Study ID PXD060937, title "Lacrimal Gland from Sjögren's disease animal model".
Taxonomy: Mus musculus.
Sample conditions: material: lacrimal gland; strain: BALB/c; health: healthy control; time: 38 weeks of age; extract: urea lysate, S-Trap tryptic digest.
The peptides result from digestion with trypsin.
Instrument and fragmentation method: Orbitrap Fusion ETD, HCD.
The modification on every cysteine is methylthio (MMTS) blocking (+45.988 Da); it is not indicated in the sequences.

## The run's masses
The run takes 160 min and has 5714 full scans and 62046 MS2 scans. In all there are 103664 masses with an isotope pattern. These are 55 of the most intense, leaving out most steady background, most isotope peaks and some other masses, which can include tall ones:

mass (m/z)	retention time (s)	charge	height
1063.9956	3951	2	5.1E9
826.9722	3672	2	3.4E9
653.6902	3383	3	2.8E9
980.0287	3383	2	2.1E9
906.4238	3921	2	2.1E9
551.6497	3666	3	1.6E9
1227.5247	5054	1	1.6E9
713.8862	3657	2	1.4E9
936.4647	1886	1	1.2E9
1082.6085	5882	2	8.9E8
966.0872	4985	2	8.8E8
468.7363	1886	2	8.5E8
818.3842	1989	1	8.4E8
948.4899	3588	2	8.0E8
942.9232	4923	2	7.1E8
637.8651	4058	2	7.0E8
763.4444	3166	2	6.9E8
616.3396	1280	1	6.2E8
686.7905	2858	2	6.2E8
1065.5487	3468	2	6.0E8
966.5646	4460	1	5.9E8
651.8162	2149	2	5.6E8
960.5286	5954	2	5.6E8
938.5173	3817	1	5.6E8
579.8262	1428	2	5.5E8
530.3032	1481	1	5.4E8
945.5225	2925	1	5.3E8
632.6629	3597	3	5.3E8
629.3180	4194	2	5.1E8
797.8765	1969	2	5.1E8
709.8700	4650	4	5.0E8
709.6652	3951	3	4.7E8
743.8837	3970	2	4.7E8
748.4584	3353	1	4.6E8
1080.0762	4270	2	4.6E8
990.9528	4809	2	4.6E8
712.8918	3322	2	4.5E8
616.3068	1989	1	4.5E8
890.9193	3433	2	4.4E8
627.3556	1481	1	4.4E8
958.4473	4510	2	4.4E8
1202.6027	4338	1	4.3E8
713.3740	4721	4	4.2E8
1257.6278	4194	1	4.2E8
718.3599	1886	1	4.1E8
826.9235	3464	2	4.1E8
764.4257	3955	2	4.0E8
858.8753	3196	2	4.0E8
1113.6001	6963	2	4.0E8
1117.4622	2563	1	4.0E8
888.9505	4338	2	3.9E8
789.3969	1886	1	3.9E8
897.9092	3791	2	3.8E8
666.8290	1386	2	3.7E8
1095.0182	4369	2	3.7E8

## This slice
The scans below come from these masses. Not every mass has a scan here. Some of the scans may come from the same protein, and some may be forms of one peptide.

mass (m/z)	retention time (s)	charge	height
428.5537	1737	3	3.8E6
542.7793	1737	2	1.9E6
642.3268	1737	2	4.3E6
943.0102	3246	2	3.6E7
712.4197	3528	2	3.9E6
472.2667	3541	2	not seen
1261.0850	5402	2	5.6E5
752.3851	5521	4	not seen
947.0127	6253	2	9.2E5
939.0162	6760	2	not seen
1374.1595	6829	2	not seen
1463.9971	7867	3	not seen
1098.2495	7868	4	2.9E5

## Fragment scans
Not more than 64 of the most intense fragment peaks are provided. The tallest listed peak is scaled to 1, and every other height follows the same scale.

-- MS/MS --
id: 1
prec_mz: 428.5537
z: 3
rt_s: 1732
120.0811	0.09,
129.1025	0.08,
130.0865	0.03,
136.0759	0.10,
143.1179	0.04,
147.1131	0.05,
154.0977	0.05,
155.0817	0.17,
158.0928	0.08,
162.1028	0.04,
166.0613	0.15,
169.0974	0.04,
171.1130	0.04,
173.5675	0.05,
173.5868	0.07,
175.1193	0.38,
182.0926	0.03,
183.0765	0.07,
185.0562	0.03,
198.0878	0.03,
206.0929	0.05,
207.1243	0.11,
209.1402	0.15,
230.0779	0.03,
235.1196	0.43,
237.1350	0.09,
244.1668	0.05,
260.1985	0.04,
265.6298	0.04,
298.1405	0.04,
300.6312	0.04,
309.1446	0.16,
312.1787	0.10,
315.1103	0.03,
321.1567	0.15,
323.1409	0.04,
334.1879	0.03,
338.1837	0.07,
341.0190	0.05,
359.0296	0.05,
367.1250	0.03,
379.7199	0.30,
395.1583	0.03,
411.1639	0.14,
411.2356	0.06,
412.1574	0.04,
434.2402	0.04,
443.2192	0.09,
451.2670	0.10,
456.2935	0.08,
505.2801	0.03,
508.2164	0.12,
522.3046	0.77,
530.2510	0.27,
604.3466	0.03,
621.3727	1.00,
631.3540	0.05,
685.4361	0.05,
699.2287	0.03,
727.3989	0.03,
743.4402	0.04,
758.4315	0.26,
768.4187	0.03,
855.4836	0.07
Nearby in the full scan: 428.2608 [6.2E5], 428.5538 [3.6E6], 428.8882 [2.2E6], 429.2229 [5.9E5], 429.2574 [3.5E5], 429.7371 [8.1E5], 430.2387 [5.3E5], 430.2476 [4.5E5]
Peak annotations: imm Y (136.0759), int. VA-CO (143.1179), y1-NH3 (158.0928), int. VA (171.1130), y1 (175.1193), b2-H2O (182.0926), b2-NH3 (183.0765), int. PH-CO (207.1243), int. HV-CO (209.1402), int. DN (230.0779), int. PH (235.1196), int. HV (237.1350), y2-NH3 (321.1567), b6-H2O^2 (323.1409), int. PHV (334.1879), y2 (338.1837), y6^2 (379.7199), b4-H2O (411.1639), y3-NH3 (434.2402), y3 (451.2670), y4-NH3 (505.2801), b5-H2O (508.2164), y4 (522.3046), y5-NH3 (604.3466), y5 (621.3727), y6 (758.4315), y7 (855.4836)
Assignment: QADNPHVALYR
How sure: near certain

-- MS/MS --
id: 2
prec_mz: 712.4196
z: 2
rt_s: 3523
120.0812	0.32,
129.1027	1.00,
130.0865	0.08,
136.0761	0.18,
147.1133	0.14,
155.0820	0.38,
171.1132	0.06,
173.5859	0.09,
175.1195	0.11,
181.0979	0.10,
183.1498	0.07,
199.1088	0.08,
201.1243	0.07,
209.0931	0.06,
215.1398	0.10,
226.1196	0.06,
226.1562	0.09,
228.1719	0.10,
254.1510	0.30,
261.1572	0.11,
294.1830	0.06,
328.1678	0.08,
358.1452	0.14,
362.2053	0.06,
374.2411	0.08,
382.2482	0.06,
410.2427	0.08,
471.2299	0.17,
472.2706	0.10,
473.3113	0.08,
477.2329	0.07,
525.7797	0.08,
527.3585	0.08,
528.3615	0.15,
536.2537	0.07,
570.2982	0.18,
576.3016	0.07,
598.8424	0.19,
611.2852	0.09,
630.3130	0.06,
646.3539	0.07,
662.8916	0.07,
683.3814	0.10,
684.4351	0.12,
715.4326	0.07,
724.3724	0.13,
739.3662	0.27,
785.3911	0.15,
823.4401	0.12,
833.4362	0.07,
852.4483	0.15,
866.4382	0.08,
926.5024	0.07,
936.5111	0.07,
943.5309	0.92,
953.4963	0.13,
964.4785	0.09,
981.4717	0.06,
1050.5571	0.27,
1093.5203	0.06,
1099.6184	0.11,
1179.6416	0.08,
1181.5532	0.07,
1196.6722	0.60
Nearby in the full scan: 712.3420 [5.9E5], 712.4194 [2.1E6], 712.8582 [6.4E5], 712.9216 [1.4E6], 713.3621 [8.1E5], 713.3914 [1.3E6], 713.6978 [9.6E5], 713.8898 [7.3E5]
Peak annotations: y1-H2O (129.1027), y1-NH3 (130.0865), y1 (147.1133), b2 (228.1719), int. PGV (254.1510), y2 (261.1572), int. PME (358.1452), y3 (374.2411), b4 (382.2482), int. PMEI (471.2299), y8^2 (472.2706), y4 (473.3113), int. PMEIV (570.2982), y11^2 (598.8424), int. PGVPME (611.2852), y12^2 (662.8916), int. PMEIVL (683.3814), y6 (715.4326), y8-NH3 (926.5024), y8 (943.5309), y10 (1099.6184), y11-NH3 (1179.6416), y11 (1196.6722)
Assignment: VKPGVPMEIVLNK
How sure: near certain

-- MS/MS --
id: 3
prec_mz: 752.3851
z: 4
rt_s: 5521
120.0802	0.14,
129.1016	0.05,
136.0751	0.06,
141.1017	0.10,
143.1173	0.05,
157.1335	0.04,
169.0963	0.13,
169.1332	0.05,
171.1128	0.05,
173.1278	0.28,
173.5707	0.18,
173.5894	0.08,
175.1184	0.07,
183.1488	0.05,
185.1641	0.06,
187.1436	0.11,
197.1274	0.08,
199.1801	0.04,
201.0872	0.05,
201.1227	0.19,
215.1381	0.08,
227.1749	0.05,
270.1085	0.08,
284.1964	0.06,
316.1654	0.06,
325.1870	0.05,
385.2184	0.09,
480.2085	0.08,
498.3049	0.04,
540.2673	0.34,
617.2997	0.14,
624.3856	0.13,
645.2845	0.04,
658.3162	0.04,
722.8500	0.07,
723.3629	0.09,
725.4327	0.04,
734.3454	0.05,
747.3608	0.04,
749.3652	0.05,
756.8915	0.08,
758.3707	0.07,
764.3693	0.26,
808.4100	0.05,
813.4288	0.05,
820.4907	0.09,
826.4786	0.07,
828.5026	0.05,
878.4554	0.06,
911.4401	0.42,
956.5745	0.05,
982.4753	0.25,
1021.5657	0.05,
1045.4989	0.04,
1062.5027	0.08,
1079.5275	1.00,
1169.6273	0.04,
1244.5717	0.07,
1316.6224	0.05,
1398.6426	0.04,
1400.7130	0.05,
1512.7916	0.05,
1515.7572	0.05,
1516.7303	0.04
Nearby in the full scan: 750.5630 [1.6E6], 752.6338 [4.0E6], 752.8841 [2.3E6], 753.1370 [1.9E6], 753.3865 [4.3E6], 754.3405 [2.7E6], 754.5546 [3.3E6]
Peak annotations: imm F (120.0802), int. PA-CO (141.1017), int. AV-CO (143.1173), int. PA (169.0963), int. VP-CO (169.1332), int. AV (171.1128), a2 (173.1278), y1 (175.1184), int. IT-CO (187.1436), int. VP (197.1274), int. AE (201.0872), b2 (201.1227), int. IT (215.1381), int. AVI (284.1964), int. PAF (316.1654), y9^2 (540.2673), y5 (617.2997), b6-H2O (645.2845), b13^2 (722.8500), b7 (734.3454), b14-H2O^2 (749.3652), b14^2 (758.3707), y6 (764.3693), y7 (911.4401), y8 (982.4753), y9-NH3 (1062.5027), y9 (1079.5275)
Assignment: SLAEDFAEQPIKDAVITVPAFFNQAER
How sure: very likely
Likely interfering peptide: DGPLNMILDDGGDLTNLIHTK, 3+, precursor 751.38. Ions: b3 (270.1085), y3 (385.2184), y4 (498.3049), y6 (725.4327), y7 (826.4786)

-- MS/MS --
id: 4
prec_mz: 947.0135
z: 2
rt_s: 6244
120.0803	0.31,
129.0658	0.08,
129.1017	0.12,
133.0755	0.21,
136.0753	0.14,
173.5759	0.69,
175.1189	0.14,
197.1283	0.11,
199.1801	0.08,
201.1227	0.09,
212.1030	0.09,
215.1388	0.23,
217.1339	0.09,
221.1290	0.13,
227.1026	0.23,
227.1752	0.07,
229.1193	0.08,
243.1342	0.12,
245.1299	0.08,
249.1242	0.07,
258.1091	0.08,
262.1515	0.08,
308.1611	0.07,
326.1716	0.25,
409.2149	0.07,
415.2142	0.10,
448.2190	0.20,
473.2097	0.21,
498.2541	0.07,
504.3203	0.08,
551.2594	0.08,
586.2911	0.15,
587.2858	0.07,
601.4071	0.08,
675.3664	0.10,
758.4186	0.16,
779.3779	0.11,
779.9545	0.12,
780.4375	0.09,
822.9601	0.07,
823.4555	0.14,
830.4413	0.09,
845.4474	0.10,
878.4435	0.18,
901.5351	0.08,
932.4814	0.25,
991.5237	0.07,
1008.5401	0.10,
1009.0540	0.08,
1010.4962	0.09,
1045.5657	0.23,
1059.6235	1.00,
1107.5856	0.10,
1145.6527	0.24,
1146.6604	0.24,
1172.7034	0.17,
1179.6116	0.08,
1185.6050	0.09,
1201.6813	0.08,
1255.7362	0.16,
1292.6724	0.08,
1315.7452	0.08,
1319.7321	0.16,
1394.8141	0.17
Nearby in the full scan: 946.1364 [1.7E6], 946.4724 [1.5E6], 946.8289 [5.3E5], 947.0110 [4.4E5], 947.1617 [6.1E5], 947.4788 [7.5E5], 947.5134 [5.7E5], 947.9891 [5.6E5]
Peak annotations: imm F (120.0803), y1 (175.1189), a2 (221.1290), b2 (249.1242), y2 (262.1515), int. PEV-H2O (308.1611), int. PEV (326.1716), int. PEVM[+15.9949] (473.2097), int. PEVM[+15.9949]I (586.2911), y5 (601.4071), y14^2 (822.9601), y14^2+i (823.4555), y9 (1059.6235), y10 (1172.7034), y11-CH4SO (1255.7362), y11 (1319.7321)
Assignment: TFPEVM[+15.9949]IPVFDILLSR
How sure: very likely

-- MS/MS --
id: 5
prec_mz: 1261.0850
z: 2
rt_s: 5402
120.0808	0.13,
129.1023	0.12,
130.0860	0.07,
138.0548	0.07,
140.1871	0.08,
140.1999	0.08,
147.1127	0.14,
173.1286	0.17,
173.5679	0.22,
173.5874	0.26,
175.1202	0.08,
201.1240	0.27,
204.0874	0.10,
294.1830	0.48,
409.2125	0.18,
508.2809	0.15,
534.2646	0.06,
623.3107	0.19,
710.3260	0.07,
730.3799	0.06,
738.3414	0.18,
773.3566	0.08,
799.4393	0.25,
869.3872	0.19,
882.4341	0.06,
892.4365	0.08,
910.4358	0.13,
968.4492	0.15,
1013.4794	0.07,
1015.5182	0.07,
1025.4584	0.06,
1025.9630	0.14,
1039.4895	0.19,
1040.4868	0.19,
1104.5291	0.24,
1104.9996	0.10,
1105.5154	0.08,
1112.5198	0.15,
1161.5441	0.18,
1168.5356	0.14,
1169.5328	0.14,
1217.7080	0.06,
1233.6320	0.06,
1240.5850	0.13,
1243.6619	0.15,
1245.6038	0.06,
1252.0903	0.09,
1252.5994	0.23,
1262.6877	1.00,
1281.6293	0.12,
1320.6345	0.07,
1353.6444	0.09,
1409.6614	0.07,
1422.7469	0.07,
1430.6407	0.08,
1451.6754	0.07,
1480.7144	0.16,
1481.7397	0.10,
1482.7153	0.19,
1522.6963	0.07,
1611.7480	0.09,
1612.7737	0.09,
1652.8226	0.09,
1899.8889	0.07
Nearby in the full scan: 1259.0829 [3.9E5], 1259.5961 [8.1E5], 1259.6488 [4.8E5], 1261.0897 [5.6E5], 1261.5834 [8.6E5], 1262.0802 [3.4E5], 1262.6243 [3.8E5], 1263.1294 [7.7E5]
Peak annotations: imm F (120.0808), y1-H2O (129.1023), y1-NH3 (130.0860), y1 (147.1127), a2 (173.1286), b2 (201.1240), y2 (294.1830), y3 (409.2125), y4 (508.2809), y5 (623.3107), y6 (738.3414), b8 (773.3566), y7 (869.3872), b17^2 (892.4365), b9 (910.4358), y18^2 (1025.4584), y18^2+i (1025.9630), y9 (1039.4895), y9+i (1040.4868), b21-H2O^2 (1105.5154), b11 (1112.5198), y10 (1168.5356), y10+i (1169.5328), b12 (1240.5850), precursor-H2O^2 (1252.0903), precursor-NH3^2 (1252.5994), y11 (1281.6293), b13 (1353.6444), y12 (1409.6614), y13 (1480.7144), b14 (1482.7153), b15-NH3 (1522.6963), y14 (1611.7480), b16 (1652.8226)
Assignment: TVLSAN[+0.9840]ADHMAQIEGLMDDVDFK
How sure: very likely

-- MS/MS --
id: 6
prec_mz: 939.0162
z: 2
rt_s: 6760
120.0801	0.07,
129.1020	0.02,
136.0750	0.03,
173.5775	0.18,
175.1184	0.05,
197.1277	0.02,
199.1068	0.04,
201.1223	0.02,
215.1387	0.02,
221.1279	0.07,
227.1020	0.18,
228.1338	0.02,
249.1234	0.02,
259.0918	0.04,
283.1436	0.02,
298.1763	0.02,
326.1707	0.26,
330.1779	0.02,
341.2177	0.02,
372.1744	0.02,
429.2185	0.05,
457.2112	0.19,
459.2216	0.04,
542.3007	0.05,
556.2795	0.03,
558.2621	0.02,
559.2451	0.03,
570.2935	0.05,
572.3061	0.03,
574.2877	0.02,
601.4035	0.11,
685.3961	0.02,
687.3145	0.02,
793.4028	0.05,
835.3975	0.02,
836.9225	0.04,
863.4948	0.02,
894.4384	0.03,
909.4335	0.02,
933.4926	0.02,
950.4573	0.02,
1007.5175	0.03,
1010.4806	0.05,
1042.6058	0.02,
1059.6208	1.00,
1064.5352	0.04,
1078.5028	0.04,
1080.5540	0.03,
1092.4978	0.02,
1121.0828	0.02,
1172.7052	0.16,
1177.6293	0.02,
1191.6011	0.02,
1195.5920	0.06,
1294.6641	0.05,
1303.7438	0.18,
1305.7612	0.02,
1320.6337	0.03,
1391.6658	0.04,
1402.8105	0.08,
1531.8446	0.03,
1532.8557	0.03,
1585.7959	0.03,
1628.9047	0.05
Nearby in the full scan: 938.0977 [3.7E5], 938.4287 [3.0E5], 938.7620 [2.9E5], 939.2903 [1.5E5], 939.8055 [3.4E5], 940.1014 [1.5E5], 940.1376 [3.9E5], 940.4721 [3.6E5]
Relative to scan 4, this peptide measures about 15.99 Da lighter. The peaks in common include that scan's b2, y1, y5, y9 and y10. Shifted by that mass: that scan's y11 to 1303.7438.
Peak annotations: imm F (120.0801), y1 (175.1184), int. PV (197.1277), int. PE-CO (199.1068), int. LS (201.1223), a2 (221.1279), int. PE (227.1020), b2 (249.1234), int. PEV (326.1707), b4-H2O (457.2112), int. PVFD (459.2216), b5-H2O (556.2795), int. PEVMI (570.2935), int. PVFDI (572.3061), b5 (574.2877), y5 (601.4035), int. PVFDIL (685.3961), b6-H2O (687.3145), y7 (863.4948), y9 (1059.6208), y10 (1172.7052), y11 (1303.7438), y12 (1402.8105), y13 (1531.8446), y13+i (1532.8557), y14 (1628.9047)
Assignment: TFPEVMIPVFDILLSR
How sure: near certain

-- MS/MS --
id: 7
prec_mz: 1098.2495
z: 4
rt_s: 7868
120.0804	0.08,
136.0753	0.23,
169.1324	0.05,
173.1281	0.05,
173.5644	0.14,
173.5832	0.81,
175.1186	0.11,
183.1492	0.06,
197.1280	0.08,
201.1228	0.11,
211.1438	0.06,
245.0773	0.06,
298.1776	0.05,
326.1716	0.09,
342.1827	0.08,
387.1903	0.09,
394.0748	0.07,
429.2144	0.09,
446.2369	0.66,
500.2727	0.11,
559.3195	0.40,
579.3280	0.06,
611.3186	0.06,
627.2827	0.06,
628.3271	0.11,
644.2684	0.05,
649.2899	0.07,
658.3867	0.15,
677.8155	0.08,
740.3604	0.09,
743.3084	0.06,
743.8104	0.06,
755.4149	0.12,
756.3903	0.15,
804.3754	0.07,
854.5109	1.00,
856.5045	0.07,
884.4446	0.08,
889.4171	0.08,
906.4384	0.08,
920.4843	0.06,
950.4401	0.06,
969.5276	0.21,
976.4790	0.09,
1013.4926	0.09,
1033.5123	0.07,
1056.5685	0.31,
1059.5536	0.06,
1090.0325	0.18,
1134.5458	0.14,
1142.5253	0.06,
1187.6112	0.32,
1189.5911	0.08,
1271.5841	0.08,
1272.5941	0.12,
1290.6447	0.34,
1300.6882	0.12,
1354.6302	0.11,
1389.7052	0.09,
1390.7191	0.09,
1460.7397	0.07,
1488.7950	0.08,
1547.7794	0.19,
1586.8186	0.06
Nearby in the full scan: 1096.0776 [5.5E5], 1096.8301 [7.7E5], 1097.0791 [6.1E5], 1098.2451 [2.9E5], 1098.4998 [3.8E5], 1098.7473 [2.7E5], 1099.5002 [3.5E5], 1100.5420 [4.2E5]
Peak annotations: imm F (120.0804), imm Y (136.0753), int. PV-CO (169.1324), a2 (173.1281), y1 (175.1186), int. PI-CO (183.1492), int. PV (197.1280), b2 (201.1228), int. PI (211.1438), int. DE (245.0773), int. LPS (298.1776), int. LDP (326.1716), int. PIM (342.1827), b4 (387.1903), int. CDE (394.0748), y4-NH3 (429.2144), y4 (446.2369), b5 (500.2727), y5 (559.3195), b6 (628.3271), y6 (658.3867), b7 (756.3903), y8 (854.5109), b8 (884.4446), y9 (969.5276), b9 (1013.4926), y10 (1056.5685), b10 (1142.5253), y11 (1187.6112), b11 (1271.5841), b11+i (1272.5941), y12 (1300.6882), b12-H2O (1354.6302), y14 (1488.7950)
Assignment: SLADLQQQEEETYADACDEFLDPIMSTLMSDPVVLPSSR
How sure: near certain

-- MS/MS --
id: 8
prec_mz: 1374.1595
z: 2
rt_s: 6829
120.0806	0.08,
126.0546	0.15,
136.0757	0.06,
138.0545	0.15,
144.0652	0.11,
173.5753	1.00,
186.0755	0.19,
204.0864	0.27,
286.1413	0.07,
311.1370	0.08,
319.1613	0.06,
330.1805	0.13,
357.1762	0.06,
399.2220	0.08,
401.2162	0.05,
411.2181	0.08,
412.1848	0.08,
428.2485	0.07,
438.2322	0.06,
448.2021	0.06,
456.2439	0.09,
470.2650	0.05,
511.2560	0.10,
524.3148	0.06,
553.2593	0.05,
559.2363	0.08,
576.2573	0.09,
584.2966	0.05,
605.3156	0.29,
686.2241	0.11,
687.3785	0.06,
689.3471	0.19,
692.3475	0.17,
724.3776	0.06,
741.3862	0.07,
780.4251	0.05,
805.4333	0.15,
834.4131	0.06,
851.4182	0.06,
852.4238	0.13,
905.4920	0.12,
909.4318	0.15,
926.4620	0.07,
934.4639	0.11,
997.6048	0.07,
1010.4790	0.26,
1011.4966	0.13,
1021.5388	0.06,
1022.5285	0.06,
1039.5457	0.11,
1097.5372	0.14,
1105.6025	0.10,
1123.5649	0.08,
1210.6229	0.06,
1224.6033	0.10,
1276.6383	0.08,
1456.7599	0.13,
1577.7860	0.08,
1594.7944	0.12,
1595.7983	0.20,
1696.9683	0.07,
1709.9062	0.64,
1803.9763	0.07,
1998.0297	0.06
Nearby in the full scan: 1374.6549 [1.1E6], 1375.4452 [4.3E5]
Peak annotations: imm F (120.0806), imm Y (136.0757), y3 (438.2322), b6 (692.3475), b7 (805.4333), b8 (934.4639), b9 (1097.5372), b10 (1210.6229)
Assignment: DMAKVFLEYIQPKDPSNGQM[+15.9949]YQK isolated at M+1
How sure: long shot
Other possibilities: DMAKVFLEYIQP[+15.9949]KDPSNGQMYQK isolated at M+1 (long shot); DMAKVFLEYIQPKDP[+15.9949]SNGQMYQK isolated at M+1 (long shot)

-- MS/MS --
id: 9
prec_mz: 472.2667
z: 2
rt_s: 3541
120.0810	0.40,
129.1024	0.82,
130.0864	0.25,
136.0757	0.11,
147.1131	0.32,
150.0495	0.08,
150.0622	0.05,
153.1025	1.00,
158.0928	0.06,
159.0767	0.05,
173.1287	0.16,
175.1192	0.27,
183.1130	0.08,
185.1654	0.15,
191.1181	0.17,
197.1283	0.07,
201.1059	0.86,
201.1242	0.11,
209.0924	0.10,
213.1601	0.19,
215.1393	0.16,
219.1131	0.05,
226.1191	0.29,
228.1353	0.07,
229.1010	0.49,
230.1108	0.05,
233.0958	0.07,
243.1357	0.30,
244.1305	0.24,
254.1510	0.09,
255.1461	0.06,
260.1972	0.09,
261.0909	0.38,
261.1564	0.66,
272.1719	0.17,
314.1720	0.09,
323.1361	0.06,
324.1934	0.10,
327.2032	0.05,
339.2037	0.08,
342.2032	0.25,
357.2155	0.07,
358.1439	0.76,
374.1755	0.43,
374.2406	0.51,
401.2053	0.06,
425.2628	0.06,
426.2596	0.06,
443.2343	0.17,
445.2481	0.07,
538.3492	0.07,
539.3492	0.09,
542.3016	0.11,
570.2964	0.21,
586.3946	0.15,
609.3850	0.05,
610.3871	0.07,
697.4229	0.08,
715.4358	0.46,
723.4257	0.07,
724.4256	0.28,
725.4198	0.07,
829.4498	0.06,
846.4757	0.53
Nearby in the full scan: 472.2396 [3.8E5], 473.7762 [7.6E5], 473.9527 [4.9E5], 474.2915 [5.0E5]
Against scan 2, the neutral mass is about 480.31 Da lighter. The peaks in common include that scan's y1, y2, y3 and y6.
Peak annotations: y1-H2O (129.1024), y1-NH3 (130.0864), y1 (147.1131), int. IV-CO (185.1654), a2 (201.1059), int. IV (213.1601), int. EI-CO (215.1393), int. LN (228.1353), b2 (229.1010), int. ME-CO (233.0958), int. EI (243.1357), y2-NH3 (244.1305), int. ME (261.0909), y2 (261.1564), int. EIV-H2O (324.1934), int. VLN (327.2032), int. EIV (342.2032), y3-NH3 (357.2155), b3 (358.1439), int. MEI (374.1755), y3 (374.2406), a5 (542.3016), b5 (570.2964), y5 (586.3946), y6-H2O (697.4229), y6 (715.4358), y7-NH3 (829.4498), y7 (846.4757)
Assignment: PMEIVLNK
How sure: near certain

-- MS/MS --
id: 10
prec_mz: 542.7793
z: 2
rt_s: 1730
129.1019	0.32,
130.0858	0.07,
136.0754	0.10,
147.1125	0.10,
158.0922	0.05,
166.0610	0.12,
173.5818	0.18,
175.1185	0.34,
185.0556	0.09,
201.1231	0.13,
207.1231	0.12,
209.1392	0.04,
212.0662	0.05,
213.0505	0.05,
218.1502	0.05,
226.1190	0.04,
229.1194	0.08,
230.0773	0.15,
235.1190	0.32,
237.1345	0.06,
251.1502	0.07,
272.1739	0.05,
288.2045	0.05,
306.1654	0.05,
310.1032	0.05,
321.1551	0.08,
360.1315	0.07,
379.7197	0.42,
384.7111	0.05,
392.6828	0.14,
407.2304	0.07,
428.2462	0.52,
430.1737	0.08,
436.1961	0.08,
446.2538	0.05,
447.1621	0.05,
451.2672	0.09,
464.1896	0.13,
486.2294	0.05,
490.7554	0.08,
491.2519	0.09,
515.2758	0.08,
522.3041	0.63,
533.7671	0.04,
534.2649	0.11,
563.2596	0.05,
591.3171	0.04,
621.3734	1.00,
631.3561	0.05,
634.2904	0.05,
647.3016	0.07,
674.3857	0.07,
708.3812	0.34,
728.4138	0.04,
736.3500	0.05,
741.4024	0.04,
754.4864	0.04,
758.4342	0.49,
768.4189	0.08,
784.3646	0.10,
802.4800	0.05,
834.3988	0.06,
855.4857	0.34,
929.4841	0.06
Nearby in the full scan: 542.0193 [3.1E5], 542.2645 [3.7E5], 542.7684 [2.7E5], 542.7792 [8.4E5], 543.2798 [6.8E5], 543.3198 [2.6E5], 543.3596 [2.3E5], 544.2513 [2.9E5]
Against scan 1, this peptide measures about 199.10 Da lighter. The two peak together, so the shorter may have broken off the longer in the ion source. Recurring here: scan 1's y1, y3, y4, y5, y6, y6^2 and y7.
Peak annotations: imm Y (136.0754), y1-NH3 (158.0922), y1 (175.1185), int. PH-CO (207.1231), int. HV-CO (209.1392), b2-H2O (212.0662), b2-NH3 (213.0505), b2 (230.0773), int. PH (235.1190), int. HV (237.1345), b3-NH3 (310.1032), y2-NH3 (321.1551), y6^2 (379.7197), y7^2 (428.2462), a4 (436.1961), b4-NH3 (447.1621), y3 (451.2672), b4 (464.1896), y4 (522.3041), precursor-NH3^2 (534.2649), b5 (563.2596), y5 (621.3734), b6 (634.2904), y6-NH3 (741.4024), y6 (758.4342), y7 (855.4857)
Assignment: DNPHVALYR
How sure: near certain

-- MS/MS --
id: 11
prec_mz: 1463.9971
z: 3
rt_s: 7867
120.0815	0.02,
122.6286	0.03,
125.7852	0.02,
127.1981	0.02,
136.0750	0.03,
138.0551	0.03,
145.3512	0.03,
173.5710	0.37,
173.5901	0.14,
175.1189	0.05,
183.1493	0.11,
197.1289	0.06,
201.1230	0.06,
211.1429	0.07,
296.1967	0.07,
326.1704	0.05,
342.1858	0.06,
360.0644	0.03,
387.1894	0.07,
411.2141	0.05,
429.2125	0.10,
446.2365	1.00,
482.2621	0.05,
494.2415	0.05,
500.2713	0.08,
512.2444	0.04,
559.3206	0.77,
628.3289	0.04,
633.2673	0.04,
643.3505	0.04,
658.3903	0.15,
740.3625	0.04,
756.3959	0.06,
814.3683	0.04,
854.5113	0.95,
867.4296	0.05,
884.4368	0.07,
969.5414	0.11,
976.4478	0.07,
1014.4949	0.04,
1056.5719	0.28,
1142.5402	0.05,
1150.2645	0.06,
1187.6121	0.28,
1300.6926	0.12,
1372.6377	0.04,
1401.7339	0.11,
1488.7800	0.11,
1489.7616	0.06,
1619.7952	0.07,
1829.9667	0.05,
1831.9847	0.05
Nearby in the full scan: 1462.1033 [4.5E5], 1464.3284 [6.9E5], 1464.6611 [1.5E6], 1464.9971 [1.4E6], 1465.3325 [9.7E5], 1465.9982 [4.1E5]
The same neutral mass as scan 7, in a different charge state and at about the same time. The peaks in common include scan 7's y5, y6, y8, y9, y10, y11, y12 and y14.
Peak annotations: imm F (120.0815), imm Y (136.0750), y1 (175.1189), int. PI-CO (183.1493), int. PV (197.1289), b2 (201.1230), int. PI (211.1429), int. PVV (296.1967), int. LDP (326.1704), int. PIM (342.1858), b4 (387.1894), y4-NH3 (429.2125), y4 (446.2365), b5-H2O (482.2621), b5 (500.2713), y5 (559.3206), b6 (628.3289), int. PIMSTL (643.3505), y6 (658.3903), b7 (756.3959), y8 (854.5113), b8-NH3 (867.4296), b8 (884.4368), y9 (969.5414), y10 (1056.5719), b10 (1142.5402), y11 (1187.6121), y12 (1300.6926), b12 (1372.6377), y13 (1401.7339), y14 (1488.7800), y15 (1619.7952), y17 (1829.9667)
Assignment: SLADLQQQEEETYADACDEFLDPIMSTLMSDPVVLPSSR
How sure: near certain

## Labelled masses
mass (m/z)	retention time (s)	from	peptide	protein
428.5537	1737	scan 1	QADNPHVALYR	Hyou1
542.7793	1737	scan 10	DNPHVALYR	Hyou1
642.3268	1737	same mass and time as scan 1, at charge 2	QADNPHVALYR	Hyou1
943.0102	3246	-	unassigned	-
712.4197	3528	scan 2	VKPGVPMEIVLNK	Hyou1
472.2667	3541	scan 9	PMEIVLNK	Hyou1
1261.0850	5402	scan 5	TVLSAN[+0.9840]ADHMAQIEGLMDDVDFK	Hyou1
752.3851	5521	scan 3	SLAEDFAEQPIKDAVITVPAFFNQAER	Hyou1
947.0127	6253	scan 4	TFPEVM[+15.9949]IPVFDILLSR	Ube4a
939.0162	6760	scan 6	TFPEVMIPVFDILLSR	Ube4a
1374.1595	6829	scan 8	DMAKVFLEYIQPKDPSNGQM[+15.9949]YQK isolated at M+1 (only a guess)	Ube4a, if the peptide is right
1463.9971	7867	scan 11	SLADLQQQEEETYADACDEFLDPIMSTLMSDPVVLPSSR	Ube4a
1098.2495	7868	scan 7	SLADLQQQEEETYADACDEFLDPIMSTLMSDPVVLPSSR	Ube4a

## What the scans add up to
- Scans 1, 2, 3, 5, 9 and 10: 6 peptides of Hypoxia up-regulated protein 1 (Hyou1, Q9JKR6). These scans cover residues 50-62, 107-117, 159-185 and 318-340 of its 999 residues.
- Scans 4, 6, 7 and 11: 2 peptides of Ubiquitin conjugation factor E4 A (Ube4a, E9Q735). These scans cover residues 264-279 and 935-973 of its 1028 residues. Scan 8 may belong here too.